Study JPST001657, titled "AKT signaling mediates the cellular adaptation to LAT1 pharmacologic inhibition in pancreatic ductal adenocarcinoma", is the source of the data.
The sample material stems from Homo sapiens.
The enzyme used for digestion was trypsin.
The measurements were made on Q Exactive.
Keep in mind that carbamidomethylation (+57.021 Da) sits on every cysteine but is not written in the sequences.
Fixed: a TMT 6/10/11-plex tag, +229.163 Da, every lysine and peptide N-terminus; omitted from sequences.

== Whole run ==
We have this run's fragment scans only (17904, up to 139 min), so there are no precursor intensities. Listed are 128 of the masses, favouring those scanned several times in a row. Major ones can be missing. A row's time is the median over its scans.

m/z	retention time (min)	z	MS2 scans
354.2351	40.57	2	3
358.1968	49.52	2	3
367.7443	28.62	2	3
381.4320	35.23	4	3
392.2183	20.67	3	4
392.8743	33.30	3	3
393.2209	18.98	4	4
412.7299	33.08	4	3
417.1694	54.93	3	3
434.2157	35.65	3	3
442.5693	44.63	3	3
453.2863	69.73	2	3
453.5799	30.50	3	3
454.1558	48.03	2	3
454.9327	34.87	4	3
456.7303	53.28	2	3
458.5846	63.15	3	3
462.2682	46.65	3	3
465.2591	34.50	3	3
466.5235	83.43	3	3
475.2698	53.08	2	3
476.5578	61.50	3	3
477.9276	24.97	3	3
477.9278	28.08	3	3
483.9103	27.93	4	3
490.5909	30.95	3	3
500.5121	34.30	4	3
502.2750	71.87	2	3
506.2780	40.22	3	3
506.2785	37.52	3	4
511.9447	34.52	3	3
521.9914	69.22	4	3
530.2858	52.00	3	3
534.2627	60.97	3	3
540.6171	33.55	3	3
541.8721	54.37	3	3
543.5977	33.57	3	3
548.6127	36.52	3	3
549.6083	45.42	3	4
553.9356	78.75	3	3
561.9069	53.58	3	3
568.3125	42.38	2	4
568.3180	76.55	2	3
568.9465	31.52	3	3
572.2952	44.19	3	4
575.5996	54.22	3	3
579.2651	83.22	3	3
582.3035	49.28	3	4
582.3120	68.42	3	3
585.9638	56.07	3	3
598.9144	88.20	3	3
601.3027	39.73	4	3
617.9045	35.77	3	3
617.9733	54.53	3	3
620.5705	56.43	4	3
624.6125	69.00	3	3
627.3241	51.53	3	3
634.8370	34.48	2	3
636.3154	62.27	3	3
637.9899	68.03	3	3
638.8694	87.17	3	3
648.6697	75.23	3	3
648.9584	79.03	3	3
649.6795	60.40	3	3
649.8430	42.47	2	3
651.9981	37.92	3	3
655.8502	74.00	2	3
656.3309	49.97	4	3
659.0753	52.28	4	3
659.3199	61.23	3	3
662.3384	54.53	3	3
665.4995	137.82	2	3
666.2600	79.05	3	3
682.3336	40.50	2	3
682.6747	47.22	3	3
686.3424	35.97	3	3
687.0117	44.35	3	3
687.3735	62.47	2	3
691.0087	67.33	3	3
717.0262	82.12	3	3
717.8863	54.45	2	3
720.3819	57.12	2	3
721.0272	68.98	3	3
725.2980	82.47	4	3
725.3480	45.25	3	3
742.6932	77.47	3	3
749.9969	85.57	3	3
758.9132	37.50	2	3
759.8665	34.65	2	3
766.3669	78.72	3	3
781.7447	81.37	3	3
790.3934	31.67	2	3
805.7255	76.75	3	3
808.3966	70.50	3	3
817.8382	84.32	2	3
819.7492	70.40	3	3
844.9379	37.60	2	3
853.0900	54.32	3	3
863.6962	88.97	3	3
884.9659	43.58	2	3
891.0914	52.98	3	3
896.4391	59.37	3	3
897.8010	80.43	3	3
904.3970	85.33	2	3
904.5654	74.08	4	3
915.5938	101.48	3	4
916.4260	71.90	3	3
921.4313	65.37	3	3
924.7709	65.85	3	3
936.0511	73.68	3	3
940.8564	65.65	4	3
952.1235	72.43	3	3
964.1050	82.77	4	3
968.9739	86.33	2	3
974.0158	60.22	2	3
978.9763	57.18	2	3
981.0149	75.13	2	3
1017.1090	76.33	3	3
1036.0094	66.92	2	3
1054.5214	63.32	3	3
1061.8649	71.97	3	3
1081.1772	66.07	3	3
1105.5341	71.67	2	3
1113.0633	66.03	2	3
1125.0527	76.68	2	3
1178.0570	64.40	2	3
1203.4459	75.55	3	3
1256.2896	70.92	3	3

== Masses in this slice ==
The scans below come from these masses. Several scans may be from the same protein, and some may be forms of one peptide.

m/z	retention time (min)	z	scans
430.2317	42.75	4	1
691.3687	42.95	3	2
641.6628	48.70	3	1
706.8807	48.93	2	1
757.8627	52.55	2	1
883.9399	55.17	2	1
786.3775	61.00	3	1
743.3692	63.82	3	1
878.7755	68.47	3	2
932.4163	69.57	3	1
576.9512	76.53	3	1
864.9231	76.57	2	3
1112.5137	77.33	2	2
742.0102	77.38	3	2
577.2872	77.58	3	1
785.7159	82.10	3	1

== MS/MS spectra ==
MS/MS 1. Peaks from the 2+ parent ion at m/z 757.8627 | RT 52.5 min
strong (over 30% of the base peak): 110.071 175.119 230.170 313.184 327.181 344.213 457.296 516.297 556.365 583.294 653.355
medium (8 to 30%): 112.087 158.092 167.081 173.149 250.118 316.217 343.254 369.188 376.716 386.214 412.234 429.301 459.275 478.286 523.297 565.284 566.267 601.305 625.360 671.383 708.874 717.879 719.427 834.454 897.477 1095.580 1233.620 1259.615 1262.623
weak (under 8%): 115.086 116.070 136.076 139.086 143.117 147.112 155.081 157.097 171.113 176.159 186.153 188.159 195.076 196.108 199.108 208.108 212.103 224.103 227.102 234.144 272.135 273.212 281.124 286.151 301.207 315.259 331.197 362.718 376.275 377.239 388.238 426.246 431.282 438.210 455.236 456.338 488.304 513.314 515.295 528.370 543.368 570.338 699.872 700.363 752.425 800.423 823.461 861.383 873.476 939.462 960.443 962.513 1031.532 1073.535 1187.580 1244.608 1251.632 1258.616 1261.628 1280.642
Peptide call: NLVYDQS[+79.9663]PNR (prob. 99%)
Ions assigned: [(175.119, "y1 +R"), (386.214, "y3 +PN"), (344.213, "b1 +N"), (457.296, "b2 +L"), (556.365, "b3 +V"), (719.427, "b4 +Y"), (834.454, "b5 +D"), (962.513, "b6 +Q"), (158.092, "y1-NH3"), (272.135, "y2-NH3"), (369.188, "y3-NH3"), (455.236, "y4-H3PO4"), (583.294, "y5-H3PO4"), (861.383, "y7-H3PO4"), (960.443, "y8-H3PO4"), (1073.535, "y9-H3PO4"), (1031.532, "b7-H3PO4"), (316.217, "a1"), (429.301, "a2"), (528.370, "a3"), (708.874, "prec-H3PO4(2+)"), (112.087, "imm. R-NH3"), (136.076, "imm. Y"), (230.170, "cleaved tag")]

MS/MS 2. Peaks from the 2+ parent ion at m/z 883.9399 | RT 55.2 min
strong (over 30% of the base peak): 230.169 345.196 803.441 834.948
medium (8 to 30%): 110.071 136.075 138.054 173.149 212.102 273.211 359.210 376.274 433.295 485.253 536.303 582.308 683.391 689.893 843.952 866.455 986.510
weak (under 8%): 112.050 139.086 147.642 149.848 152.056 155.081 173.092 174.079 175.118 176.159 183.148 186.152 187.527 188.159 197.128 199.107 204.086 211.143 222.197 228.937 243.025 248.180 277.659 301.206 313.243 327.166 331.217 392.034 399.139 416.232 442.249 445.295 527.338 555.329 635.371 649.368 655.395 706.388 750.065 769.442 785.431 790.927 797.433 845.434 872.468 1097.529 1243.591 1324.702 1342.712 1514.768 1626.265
Peptide call: DPLQNS[+79.9663]PGSEGK (prob. 99%)
Ions assigned: [(376.274, "y1 +K"), (433.295, "y2 +G"), (649.368, "y4 +SE"), (706.388, "y5 +G"), (803.441, "y6 +P"), (345.196, "b1 +D"), (442.249, "b2 +P"), (555.329, "b3 +L"), (683.391, "b4 +Q"), (797.433, "b5 +N"), (785.431, "y6-H2O"), (872.468, "y7-H3PO4"), (986.510, "y8-H3PO4"), (1324.702, "y11-H3PO4"), (866.455, "b6-H3PO4"), (527.338, "a3"), (655.395, "a4"), (769.442, "a5"), (834.948, "prec-H3PO4(2+)"), (230.169, "cleaved tag")]

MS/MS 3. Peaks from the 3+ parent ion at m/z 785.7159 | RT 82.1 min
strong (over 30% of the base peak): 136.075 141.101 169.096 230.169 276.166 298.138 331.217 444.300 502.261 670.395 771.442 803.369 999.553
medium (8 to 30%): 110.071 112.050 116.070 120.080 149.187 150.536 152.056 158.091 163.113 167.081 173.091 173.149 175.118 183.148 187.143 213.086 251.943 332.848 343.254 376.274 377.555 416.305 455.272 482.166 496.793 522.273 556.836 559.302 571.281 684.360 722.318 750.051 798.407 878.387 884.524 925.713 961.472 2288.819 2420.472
Peptide call: TLPETLDPAEYNIS[+79.9663]PETR (prob. 99%)
Ions assigned: [(175.118, "y1 +R"), (276.166, "y2 +T"), (502.261, "y4 +PE"), (331.217, "b1 +T"), (444.300, "b2 +L"), (670.395, "b4 +PE"), (771.442, "b5 +T"), (884.524, "b6 +L"), (999.553, "b7 +D"), (158.091, "y1-NH3"), (571.281, "y5-H3PO4"), (684.360, "y6-H3PO4"), (798.407, "y7-H3PO4"), (961.472, "y8-H3PO4"), (416.305, "a2"), (141.101, "int. PA-CO"), (169.096, "int. PA"), (213.086, "int. DP"), (298.138, "int. PAE"), (136.075, "imm. Y"), (230.169, "cleaved tag")]

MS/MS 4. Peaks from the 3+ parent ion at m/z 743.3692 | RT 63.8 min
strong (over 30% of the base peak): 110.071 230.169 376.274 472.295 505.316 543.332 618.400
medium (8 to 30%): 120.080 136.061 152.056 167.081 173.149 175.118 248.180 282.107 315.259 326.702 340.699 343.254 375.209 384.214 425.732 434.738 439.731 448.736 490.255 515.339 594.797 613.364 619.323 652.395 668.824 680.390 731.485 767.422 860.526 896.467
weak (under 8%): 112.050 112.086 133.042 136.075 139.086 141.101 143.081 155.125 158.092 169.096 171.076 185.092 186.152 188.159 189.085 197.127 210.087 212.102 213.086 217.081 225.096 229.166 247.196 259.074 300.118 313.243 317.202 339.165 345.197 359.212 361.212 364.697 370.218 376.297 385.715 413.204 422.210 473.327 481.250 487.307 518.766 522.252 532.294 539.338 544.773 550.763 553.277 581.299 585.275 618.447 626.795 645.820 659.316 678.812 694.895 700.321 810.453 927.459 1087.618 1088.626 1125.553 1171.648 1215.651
Peptide call: LEAHSEM[+15.9949]GS[+79.9663]TEILEK (prob. 90%) / LEAHSEM[+15.9949]GST[+79.9663]EILEK (prob. 10%)
Ions assigned, taking the likeliest candidate: [(376.274, "y1 +K"), (505.316, "y2 +E"), (618.400, "y3 +L"), (731.485, "y4 +I"), (860.526, "y5 +E"), (343.254, "b1 +L"), (472.295, "b2 +E"), (543.332, "b3 +A"), (680.390, "b4 +H"), (340.699, "b4(2+)"), (767.422, "b5 +S"), (384.214, "b5(2+)"), (896.467, "b6 +E"), (448.736, "b6(2+)"), (522.252, "b7(2+) +M[+15.9949]"), (550.763, "b8(2+) +G"), (487.307, "y2-H2O"), (1087.618, "y8-H3PO4"), (375.209, "b5-H2O(2+)"), (439.731, "b6-H2O(2+)"), (585.275, "b9-H3PO4(2+)"), (700.321, "b11-H3PO4(2+)"), (315.259, "a1"), (515.339, "a3"), (652.395, "a4"), (189.085, "int. SE-CO"), (217.081, "int. SE"), (225.096, "int. HS"), (110.071, "imm. H"), (230.169, "cleaved tag"), (1088.626, "y8-H3PO4 isotope")]

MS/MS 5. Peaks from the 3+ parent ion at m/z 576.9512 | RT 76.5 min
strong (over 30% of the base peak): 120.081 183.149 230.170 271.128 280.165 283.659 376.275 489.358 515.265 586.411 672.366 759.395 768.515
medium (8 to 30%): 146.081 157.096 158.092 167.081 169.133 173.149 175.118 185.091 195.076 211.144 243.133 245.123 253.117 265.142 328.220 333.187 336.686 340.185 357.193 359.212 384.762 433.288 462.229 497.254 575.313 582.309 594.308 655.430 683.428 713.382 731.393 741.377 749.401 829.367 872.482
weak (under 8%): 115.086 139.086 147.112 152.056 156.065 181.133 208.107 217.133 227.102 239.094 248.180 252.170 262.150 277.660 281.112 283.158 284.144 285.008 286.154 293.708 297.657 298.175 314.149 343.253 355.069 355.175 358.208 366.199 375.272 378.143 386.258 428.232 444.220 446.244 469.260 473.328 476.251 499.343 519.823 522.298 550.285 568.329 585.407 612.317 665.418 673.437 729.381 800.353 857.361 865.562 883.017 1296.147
Peptide call: ESS[+79.9663]PFLSPLEASR (prob. 95%)
Ions assigned: [(175.118, "y1 +R"), (262.150, "y2 +S"), (333.187, "y3 +A"), (462.229, "y4 +E"), (575.313, "y5 +L"), (672.366, "y6 +P"), (336.686, "y6(2+)"), (759.395, "y7 +S"), (872.482, "y8 +L"), (359.212, "b1 +E"), (446.244, "b2 +S"), (857.361, "b5 +S[+79.9663]PF"), (158.092, "y1-NH3"), (245.123, "y2-NH3"), (444.220, "y4-H2O"), (428.232, "b2-H2O"), (515.265, "b3-H3PO4"), (612.317, "b4-H3PO4"), (829.367, "a5"), (280.165, "int. LSP-H2O"), (298.175, "int. LSP"), (340.185, "int. PLE"), (120.081, "imm. F"), (230.170, "cleaved tag")]

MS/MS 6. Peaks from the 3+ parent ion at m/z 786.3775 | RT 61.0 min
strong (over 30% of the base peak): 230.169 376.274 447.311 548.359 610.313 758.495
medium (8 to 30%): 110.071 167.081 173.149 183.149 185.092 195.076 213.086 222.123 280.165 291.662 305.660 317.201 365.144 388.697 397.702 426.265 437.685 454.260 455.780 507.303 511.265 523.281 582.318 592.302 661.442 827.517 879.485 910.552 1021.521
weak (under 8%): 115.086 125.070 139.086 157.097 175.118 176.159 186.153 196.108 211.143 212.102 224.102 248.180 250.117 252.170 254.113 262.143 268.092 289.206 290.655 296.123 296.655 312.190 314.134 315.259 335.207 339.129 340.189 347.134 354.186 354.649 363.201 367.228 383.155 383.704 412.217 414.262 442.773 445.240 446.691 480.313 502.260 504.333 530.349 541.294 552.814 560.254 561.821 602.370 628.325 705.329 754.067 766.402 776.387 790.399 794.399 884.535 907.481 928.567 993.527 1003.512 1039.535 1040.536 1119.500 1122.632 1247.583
Peptide call: SHSS[+79.9663]PSLNPDTS[+79.9663]PITAK (prob. 70%) / SHS[+79.9663]SPSLNPDTS[+79.9663]PITAK (prob. 25%)
Ions assigned, taking the likeliest candidate: [(376.274, "y1 +K"), (447.311, "y2 +A"), (548.359, "y3 +T"), (661.442, "y4 +I"), (758.495, "y5 +P"), (317.201, "b1 +S"), (454.260, "b2 +H"), (541.294, "b3 +S"), (354.649, "b4(2+) +S[+79.9663]"), (446.691, "b6(2+) +PS"), (1119.500, "b8 +LN"), (560.254, "b8(2+)"), (530.349, "y3-H2O"), (827.517, "y6-H3PO4"), (414.262, "y6-H3PO4(2+)"), (928.567, "y7-H3PO4"), (523.281, "b3-H2O"), (262.143, "b3-H2O(2+)"), (610.313, "b4-H3PO4"), (305.660, "b4-H3PO4(2+)"), (354.186, "b5-H3PO4(2+)"), (794.399, "b6-H3PO4"), (397.702, "b6-H3PO4(2+)"), (437.685, "b6-H2O(2+)"), (907.481, "b7-H3PO4"), (1021.521, "b8-H3PO4"), (511.265, "b8-H3PO4(2+)"), (289.206, "a1"), (426.265, "a2"), (157.097, "int. PS-CO"), (167.081, "int. PS-H2O"), (183.149, "int. PI-CO"), (185.092, "int. PS"), (211.143, "int. PI"), (212.102, "int. NP"), (213.086, "int. PD"), (296.123, "int. PDT-H2O"), (312.190, "int. PIT"), (314.134, "int. PDT"), (412.217, "int. PSLN"), (110.071, "imm. H"), (230.169, "cleaved tag")]

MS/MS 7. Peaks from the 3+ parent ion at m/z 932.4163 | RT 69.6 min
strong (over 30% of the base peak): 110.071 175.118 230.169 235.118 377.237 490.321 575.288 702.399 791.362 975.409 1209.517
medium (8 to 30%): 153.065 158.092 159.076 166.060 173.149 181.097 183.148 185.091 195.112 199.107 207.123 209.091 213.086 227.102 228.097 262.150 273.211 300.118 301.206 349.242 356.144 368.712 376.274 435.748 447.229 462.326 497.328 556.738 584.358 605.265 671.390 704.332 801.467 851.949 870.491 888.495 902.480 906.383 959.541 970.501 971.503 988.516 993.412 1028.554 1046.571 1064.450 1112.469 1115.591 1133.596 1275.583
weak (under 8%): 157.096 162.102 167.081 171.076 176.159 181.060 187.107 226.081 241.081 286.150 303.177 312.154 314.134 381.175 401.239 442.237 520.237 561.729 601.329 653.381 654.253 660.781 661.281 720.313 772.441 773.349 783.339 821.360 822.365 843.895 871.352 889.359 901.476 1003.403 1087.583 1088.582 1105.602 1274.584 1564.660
Peptide call: FLPDVSASSPEEPHS[+79.9663]DSEGAGSGAR (prob. 99%)
Ions assigned: [(175.118, "y1 +R"), (303.177, "y3 +GA"), (447.229, "y5 +GS"), (575.288, "y7 +GA"), (704.332, "y8 +E"), (791.362, "y9 +S"), (906.383, "y10 +D"), (654.253, "y13(2+) +PHS[+79.9663]"), (377.237, "b1 +F"), (490.321, "b2 +L"), (702.399, "b4 +PD"), (801.467, "b5 +V"), (888.495, "b6 +S"), (959.541, "b7 +A"), (1046.571, "b8 +S"), (1133.596, "b9 +S"), (158.092, "y1-NH3"), (286.150, "y3-NH3"), (773.349, "y9-H2O"), (889.359, "y10-NH3"), (975.409, "y11-H3PO4"), (1112.469, "y12-H3PO4"), (556.738, "y12-H3PO4(2+)"), (1209.517, "y13-H3PO4"), (605.265, "y13-H3PO4(2+)"), (1564.660, "y16-H3PO4"), (870.491, "b6-H2O"), (1028.554, "b8-H2O"), (1115.591, "b9-H2O"), (349.242, "a1"), (462.326, "a2"), (1105.602, "a9"), (157.096, "int. SP-CO"), (159.076, "int. SA"), (167.081, "int. SP-H2O"), (185.091, "int. SP"), (187.107, "int. VS"), (199.107, "int. PE-CO"), (207.123, "int. PH-CO"), (209.091, "int. PE-H2O"), (213.086, "int. PD"), (227.102, "int. PE"), (235.118, "int. PH"), (312.154, "int. PDV"), (314.134, "int. SPE"), (356.144, "int. PEE"), (110.071, "imm. H"), (230.169, "cleaved tag")]

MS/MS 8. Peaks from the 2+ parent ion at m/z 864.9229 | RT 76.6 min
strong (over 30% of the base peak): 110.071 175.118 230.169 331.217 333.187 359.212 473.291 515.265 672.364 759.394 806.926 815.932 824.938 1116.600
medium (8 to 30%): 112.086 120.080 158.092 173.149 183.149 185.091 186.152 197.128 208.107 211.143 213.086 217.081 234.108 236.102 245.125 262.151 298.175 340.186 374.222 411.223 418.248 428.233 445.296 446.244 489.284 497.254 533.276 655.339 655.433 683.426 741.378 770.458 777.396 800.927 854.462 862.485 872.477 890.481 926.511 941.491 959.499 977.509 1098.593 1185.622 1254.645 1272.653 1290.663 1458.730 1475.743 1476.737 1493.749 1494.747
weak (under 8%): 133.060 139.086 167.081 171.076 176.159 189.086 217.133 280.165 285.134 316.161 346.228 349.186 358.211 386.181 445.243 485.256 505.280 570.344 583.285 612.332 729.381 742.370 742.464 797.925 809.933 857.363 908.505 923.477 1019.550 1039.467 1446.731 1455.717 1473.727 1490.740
Same neutral mass as scan 5, in a different charge state and at about the same time. Recurring here: that scan's b2, b5, y1, y2, y3, y6, y7 and y8.
Peptide call: ESS[+79.9663]PFLSPLEASR (prob. 98%)
Ions assigned: [(175.118, "y1 +R"), (262.151, "y2 +S"), (333.187, "y3 +A"), (672.364, "y6 +PLE"), (759.394, "y7 +S"), (872.477, "y8 +L"), (1019.550, "y9 +F"), (1116.600, "y10 +P"), (359.212, "b1 +E"), (446.244, "b2 +S"), (857.363, "b5 +S[+79.9663]PF"), (158.092, "y1-NH3"), (245.125, "y2-NH3"), (316.161, "y3-NH3"), (655.339, "y6-NH3"), (742.370, "y7-NH3"), (854.462, "y8-H2O"), (1098.593, "y10-H2O"), (1185.622, "y11-H3PO4"), (1272.653, "y12-H3PO4"), (428.233, "b2-H2O"), (515.265, "b3-H3PO4"), (959.499, "b7-H3PO4"), (1039.467, "b7-H2O"), (331.217, "a1"), (418.248, "a2"), (815.932, "prec-H3PO4(2+)"), (280.165, "int. LSP-H2O"), (298.175, "int. LSP"), (340.186, "int. PLE"), (358.211, "int. PFL"), (411.223, "int. PLEA"), (445.243, "int. PFLS"), (112.086, "imm. R-NH3"), (120.080, "imm. F"), (230.169, "cleaved tag")]

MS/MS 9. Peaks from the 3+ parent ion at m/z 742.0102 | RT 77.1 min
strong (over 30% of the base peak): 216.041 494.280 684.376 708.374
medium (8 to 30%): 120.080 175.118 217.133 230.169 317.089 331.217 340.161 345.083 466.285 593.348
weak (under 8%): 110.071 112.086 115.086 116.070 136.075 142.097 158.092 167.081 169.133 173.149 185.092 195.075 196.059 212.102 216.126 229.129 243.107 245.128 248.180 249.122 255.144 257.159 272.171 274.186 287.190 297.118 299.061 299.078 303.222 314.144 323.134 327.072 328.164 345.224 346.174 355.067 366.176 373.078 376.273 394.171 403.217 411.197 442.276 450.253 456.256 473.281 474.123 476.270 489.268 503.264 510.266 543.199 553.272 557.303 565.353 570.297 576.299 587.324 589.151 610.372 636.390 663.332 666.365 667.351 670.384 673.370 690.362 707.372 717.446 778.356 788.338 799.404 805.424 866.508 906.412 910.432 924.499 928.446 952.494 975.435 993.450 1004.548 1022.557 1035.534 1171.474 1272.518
Peptide call: TYVDPFTY[+79.9663]EDPNQAVR (prob. 90%) / TYVDPFT[+79.9663]YEDPNQAVR (prob. 5%)
Ions assigned, taking the likeliest candidate: [(175.118, "y1 +R"), (274.186, "y2 +V"), (345.224, "y3 +A"), (473.281, "y4 +Q"), (587.324, "y5 +N"), (684.376, "y6 +P"), (799.404, "y7 +D"), (928.446, "y8 +E"), (1171.474, "y9 +Y[+79.9663]"), (1272.518, "y10 +T"), (331.217, "b1 +T"), (494.280, "b2 +Y"), (593.348, "b3 +V"), (708.374, "b4 +D"), (805.424, "b5 +P"), (952.494, "b6 +F"), (158.092, "y1-NH3"), (257.159, "y2-NH3"), (456.256, "y4-NH3"), (570.297, "y5-NH3"), (667.351, "y6-NH3"), (910.432, "y8-H2O"), (476.270, "b2-H2O"), (690.362, "b4-H2O"), (1035.534, "b7-H2O"), (303.222, "a1"), (466.285, "a2"), (565.353, "a3"), (924.499, "a6"), (212.102, "int. PN"), (217.133, "int. PF-CO"), (243.107, "int. NQ"), (245.128, "int. PF"), (249.122, "int. FT"), (314.144, "int. NQA"), (317.089, "int. TY[+79.9663]-CO"), (327.072, "int. TY[+79.9663]-H2O"), (328.164, "int. PFT-H2O"), (340.161, "int. PNQ"), (345.083, "int. TY[+79.9663]"), (346.174, "int. PFT"), (355.067, "int. Y[+79.9663]E-H2O"), (373.078, "int. Y[+79.9663]E"), (411.197, "int. PNQA"), (474.123, "int. TY[+79.9663]E"), (510.266, "int. PNQAV"), (589.151, "int. TY[+79.9663]ED"), (112.086, "imm. R-NH3"), (120.080, "imm. F"), (136.075, "imm. Y"), (216.041, "imm. Y(ph)"), (230.169, "cleaved tag")]

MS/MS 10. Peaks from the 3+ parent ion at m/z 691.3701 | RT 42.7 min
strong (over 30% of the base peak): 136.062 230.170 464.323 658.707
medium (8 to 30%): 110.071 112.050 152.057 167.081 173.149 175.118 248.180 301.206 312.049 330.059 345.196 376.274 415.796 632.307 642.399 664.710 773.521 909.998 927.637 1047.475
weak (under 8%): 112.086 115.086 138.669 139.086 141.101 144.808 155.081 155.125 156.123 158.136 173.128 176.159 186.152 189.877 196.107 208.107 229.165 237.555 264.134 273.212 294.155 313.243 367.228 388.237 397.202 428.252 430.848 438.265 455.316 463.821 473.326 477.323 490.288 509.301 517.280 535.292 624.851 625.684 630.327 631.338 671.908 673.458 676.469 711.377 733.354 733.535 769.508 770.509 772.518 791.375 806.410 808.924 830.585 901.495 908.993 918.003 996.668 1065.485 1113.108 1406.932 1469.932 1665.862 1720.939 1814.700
Peptide call: ASEDTTSGS[+79.9663]PPKK (prob. 65%) / ASEDTT[+79.9663]SGSPPKK (prob. 20%) / ASEDTTS[+79.9663]GSPPKK (prob. 15%)
Ions assigned, taking the likeliest candidate: [(376.274, "y1 +K"), (733.535, "y2 +K"), (830.585, "y3 +P"), (415.796, "y3(2+)"), (927.637, "y4 +P"), (464.323, "y4(2+)"), (301.206, "b1 +A"), (388.237, "b2 +S"), (517.280, "b3 +E"), (632.307, "b4 +D"), (733.354, "b5 +T"), (671.908, "y9-H3PO4(2+)"), (1047.475, "b9-H3PO4"), (273.212, "a1"), (658.707, "prec-H3PO4(3+)"), (230.170, "cleaved tag")]

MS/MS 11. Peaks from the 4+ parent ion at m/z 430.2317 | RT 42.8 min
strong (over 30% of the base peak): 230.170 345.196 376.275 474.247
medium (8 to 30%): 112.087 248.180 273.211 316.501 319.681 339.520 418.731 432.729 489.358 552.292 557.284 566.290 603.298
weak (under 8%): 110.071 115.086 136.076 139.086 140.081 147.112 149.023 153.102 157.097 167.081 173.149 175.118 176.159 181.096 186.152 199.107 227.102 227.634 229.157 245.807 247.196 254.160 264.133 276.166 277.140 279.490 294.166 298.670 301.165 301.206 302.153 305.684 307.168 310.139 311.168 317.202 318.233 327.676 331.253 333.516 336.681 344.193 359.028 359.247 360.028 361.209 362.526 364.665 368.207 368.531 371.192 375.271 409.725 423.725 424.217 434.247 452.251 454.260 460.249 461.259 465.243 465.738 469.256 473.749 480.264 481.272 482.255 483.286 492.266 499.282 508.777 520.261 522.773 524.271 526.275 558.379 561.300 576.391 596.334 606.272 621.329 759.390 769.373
Peptide call: DHRPET[+79.9663]PSIK (prob. 99%)
Ions assigned: [(376.275, "y1 +K"), (489.358, "y2 +I"), (576.391, "y3 +S"), (345.196, "b1 +D"), (482.255, "b2 +H"), (319.681, "b3(2+) +R"), (368.207, "b4(2+) +P"), (245.807, "b4(3+)"), (432.729, "b5(2+) +E"), (359.247, "y1-NH3"), (558.379, "y3-H2O"), (418.731, "y5-H2O(2+)"), (621.329, "b3-NH3"), (311.168, "b3-NH3(2+)"), (423.725, "b5-H2O(2+)"), (424.217, "b5-NH3(2+)"), (474.247, "b6-H3PO4(2+)"), (522.773, "b7-H3PO4(2+)"), (566.290, "b8-H3PO4(2+)"), (606.272, "b8-H2O(2+)"), (317.202, "a1"), (454.260, "a2"), (199.107, "int. PE-CO"), (227.102, "int. PE"), (254.160, "int. RP"), (294.166, "int. HR"), (520.261, "int. HRPE"), (110.071, "imm. H"), (112.087, "imm. R-NH3"), (230.170, "cleaved tag")]

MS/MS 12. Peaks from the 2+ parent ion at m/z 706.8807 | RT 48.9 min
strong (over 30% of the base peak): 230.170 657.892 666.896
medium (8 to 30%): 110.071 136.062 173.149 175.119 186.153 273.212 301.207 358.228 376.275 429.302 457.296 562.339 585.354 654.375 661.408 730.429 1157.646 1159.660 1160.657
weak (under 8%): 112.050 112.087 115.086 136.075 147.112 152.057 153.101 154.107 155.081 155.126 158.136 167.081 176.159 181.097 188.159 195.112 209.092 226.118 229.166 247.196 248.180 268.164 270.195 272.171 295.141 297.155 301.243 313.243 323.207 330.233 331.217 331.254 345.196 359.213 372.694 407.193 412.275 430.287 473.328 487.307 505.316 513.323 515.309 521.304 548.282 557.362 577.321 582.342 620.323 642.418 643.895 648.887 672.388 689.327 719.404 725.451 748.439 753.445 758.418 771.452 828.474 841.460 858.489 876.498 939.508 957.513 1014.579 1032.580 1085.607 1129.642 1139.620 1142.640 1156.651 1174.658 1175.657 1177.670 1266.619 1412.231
Peptide call: AGVQS[+79.9663]VGEK (prob. 99%)
Ions assigned: [(376.275, "y1 +K"), (505.316, "y2 +E"), (562.339, "y3 +G"), (661.408, "y4 +V"), (301.207, "b1 +A"), (358.228, "b2 +G"), (457.296, "b3 +V"), (585.354, "b4 +Q"), (487.307, "y2-H2O"), (730.429, "y5-H3PO4"), (858.489, "y6-H3PO4"), (1014.579, "y8-H3PO4"), (654.375, "b5-H3PO4"), (753.445, "b6-H3PO4"), (939.508, "b8-H3PO4"), (273.212, "a1"), (330.233, "a2"), (429.302, "a3"), (557.362, "a4"), (657.892, "prec-H3PO4(2+)"), (230.170, "cleaved tag")]

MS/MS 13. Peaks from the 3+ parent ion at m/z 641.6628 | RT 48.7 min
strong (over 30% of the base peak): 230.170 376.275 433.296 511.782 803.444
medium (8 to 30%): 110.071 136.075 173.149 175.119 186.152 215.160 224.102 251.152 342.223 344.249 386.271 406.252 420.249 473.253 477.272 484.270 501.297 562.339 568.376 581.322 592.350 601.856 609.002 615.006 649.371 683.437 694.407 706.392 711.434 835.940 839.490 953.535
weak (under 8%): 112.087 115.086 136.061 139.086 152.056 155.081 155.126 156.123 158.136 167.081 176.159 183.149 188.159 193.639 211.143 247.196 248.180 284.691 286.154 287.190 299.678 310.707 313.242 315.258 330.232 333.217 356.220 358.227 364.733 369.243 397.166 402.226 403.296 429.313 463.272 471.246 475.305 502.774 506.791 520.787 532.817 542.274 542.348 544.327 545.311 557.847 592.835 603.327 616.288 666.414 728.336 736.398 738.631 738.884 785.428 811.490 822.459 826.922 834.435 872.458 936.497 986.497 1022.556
Compared with scan 2, the neutral mass is about 156.10 Da heavier. Recurring here: that scan's y1, y2, y4, y5 and y6. Moved by the same mass: scan 2's b1 to 501.297 (b2 here), b3 to 711.434 (b4 here), b4 to 839.490 (b5 here), b5 to 953.535 (b6 here).
Peptide call: RDPLQNS[+79.9663]PGSEGK (prob. 99%)
Ions assigned: [(376.275, "y1 +K"), (433.296, "y2 +G"), (562.339, "y3 +E"), (649.371, "y4 +S"), (706.392, "y5 +G"), (803.444, "y6 +P"), (402.226, "y6(2+)"), (386.271, "b1 +R"), (193.639, "b1(2+)"), (501.297, "b2 +D"), (251.152, "b2(2+)"), (299.678, "b3(2+) +P"), (711.434, "b4 +L"), (356.220, "b4(2+)"), (839.490, "b5 +Q"), (420.249, "b5(2+)"), (953.535, "b6 +N"), (477.272, "b6(2+)"), (544.327, "y3-H2O"), (545.311, "y3-NH3"), (785.428, "y6-H2O"), (872.458, "y7-H3PO4"), (484.270, "b2-NH3"), (581.322, "b3-NH3"), (694.407, "b4-NH3"), (822.459, "b5-NH3"), (1022.556, "b7-H3PO4"), (511.782, "b7-H3PO4(2+)"), (683.437, "a4"), (609.002, "prec-H3PO4(3+)"), (155.081, "int. PG"), (183.149, "int. PL-CO"), (211.143, "int. PL"), (112.087, "imm. R-NH3"), (230.170, "cleaved tag")]

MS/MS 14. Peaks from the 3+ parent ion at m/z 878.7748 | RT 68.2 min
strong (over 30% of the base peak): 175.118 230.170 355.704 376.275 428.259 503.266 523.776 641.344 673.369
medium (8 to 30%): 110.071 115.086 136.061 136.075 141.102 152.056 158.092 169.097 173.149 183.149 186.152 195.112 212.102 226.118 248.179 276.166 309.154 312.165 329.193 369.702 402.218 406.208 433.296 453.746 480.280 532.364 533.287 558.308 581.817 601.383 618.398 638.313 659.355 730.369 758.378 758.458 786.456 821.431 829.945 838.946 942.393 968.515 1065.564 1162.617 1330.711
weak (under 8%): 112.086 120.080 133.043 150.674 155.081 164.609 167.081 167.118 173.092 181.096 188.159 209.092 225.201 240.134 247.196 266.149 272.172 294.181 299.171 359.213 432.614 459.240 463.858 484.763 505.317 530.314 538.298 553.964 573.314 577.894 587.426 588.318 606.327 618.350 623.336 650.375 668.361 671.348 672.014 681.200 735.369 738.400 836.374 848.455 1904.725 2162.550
Peptide call: GDGVT[+79.9663]PPAGTAAPAPPPLSQDVPGR (prob. 98%)
Ions assigned: [(175.118, "y1 +R"), (329.193, "y3 +PG"), (428.259, "y4 +V"), (671.348, "y6 +QD"), (758.378, "y7 +S"), (968.515, "y9 +PL"), (484.763, "y9(2+)"), (1065.564, "y10 +P"), (533.287, "y10(2+)"), (1162.617, "y11 +P"), (581.817, "y11(2+)"), (1330.711, "y13 +PA"), (402.218, "b2 +GD"), (459.240, "b3 +G"), (558.308, "b4 +V"), (836.374, "b6 +T[+79.9663]P"), (158.092, "y1-NH3"), (312.165, "y3-NH3"), (641.344, "b5-H3PO4"), (738.400, "b6-H3PO4"), (530.314, "a4"), (226.118, "int. PAG"), (240.134, "int. AAP"), (266.149, "int. PPA"), (638.313, "int. PPLSQD"), (112.086, "imm. R-NH3"), (230.170, "cleaved tag")]

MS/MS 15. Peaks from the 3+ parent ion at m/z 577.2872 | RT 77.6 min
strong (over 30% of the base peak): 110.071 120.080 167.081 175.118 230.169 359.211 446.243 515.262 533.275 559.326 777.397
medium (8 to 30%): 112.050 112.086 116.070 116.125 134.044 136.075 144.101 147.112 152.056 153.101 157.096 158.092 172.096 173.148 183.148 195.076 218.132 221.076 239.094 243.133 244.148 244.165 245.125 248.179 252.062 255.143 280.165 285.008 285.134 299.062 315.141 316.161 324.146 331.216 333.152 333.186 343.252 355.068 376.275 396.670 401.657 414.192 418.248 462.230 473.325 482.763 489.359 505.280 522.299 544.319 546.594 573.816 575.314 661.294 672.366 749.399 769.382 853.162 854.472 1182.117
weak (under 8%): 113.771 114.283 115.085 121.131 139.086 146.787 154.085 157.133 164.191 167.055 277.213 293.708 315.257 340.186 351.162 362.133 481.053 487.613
Peptide call: ESSPFLS[+79.9663]PLEASR at M+1 (prob. 99%)
Ions assigned: [(175.118, "y1 +R"), (333.186, "y3 +AS"), (462.230, "y4 +E"), (575.314, "y5 +L"), (672.366, "y6 +P"), (359.211, "b1 +E"), (446.243, "b2 +S"), (533.275, "b3 +S"), (777.397, "b5 +PF"), (158.092, "y1-NH3"), (245.125, "y2-NH3"), (316.161, "y3-NH3"), (854.472, "y8-H3PO4"), (515.262, "b3-H2O"), (331.216, "a1"), (418.248, "a2"), (505.280, "a3"), (749.399, "a5"), (340.186, "int. PLE"), (112.086, "imm. R-NH3"), (120.080, "imm. F"), (230.169, "cleaved tag")]

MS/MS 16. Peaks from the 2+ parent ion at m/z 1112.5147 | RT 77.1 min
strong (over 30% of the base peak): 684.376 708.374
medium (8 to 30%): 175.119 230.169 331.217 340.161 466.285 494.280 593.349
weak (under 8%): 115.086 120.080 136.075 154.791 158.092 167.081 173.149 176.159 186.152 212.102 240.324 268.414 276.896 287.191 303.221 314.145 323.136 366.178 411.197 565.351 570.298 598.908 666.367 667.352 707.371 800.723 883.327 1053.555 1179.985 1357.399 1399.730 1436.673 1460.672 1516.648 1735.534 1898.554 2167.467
Same neutral mass as scan 9, at another charge and at about the same time. The peaks in common include that scan's b1, b2, b3, b4, y1 and y6.
Peptide call: TYVDPFTY[+79.9663]EDPNQAVR (prob. 85%)
Ions assigned: [(175.119, "y1 +R"), (684.376, "y6"), (1516.648, "y12"), (331.217, "b1 +T"), (494.280, "b2 +Y"), (593.349, "b3 +V"), (708.374, "b4 +D"), (158.092, "y1-NH3"), (570.298, "y5-NH3"), (667.352, "y6-NH3"), (303.221, "a1"), (466.285, "a2"), (565.351, "a3"), (212.102, "int. PN"), (314.145, "int. NQA"), (340.161, "int. PNQ"), (411.197, "int. PNQA"), (120.080, "imm. F"), (136.075, "imm. Y"), (230.169, "cleaved tag")]

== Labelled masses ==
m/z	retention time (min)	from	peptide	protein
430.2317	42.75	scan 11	DHRPET[+79.9663]PSIK	PSD3
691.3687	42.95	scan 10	ASEDTTSGS[+79.9663]PPKK (site uncertain)	API5
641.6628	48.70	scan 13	RDPLQNS[+79.9663]PGSEGK	JADE1
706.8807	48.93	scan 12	AGVQS[+79.9663]VGEK	ZC3H18
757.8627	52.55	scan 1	NLVYDQS[+79.9663]PNR	NDE1
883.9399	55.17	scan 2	DPLQNS[+79.9663]PGSEGK	JADE1
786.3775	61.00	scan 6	SHSS[+79.9663]PSLNPDTS[+79.9663]PITAK (site uncertain)	PSD3
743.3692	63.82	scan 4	LEAHSEM[+15.9949]GS[+79.9663]TEILEK (site uncertain)	PSD3
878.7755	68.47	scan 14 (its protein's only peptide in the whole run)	GDGVT[+79.9663]PPAGTAAPAPPPLSQDVPGR	EHMT2 (rests on one peptide)
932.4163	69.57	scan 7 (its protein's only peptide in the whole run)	FLPDVSASSPEEPHS[+79.9663]DSEGAGSGAR	RETREG2 (rests on one peptide)
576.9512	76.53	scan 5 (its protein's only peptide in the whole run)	ESS[+79.9663]PFLSPLEASR	SLC12A4 (rests on one peptide)
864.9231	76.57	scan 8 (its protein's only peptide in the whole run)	ESS[+79.9663]PFLSPLEASR	SLC12A4 (rests on one peptide)
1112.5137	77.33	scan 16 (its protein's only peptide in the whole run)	TYVDPFTY[+79.9663]EDPNQAVR	EPHA4 (rests on one peptide)
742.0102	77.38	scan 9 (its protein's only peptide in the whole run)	TYVDPFTY[+79.9663]EDPNQAVR (site uncertain)	EPHA4 (rests on one peptide)
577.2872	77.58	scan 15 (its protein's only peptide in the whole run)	ESSPFLS[+79.9663]PLEASR at M+1	SLC12A4 (rests on one peptide)
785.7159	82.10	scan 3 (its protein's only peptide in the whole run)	TLPETLDPAEYNIS[+79.9663]PETR	NDUFB4 (rests on one peptide)

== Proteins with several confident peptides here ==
- Scans 2 and 13: 2 peptides of Protein Jade-1 (JADE1, Q6IE81). These scans cover residues 597-609 of its 842 residues.
- Scans 4, 6 and 11: 3 peptides of PH and SEC7 domain-containing protein 3 (PSD3, Q9NYI0). These scans cover residues 554-568, 1009-1025 and 1035-1044 of its 1048 residues.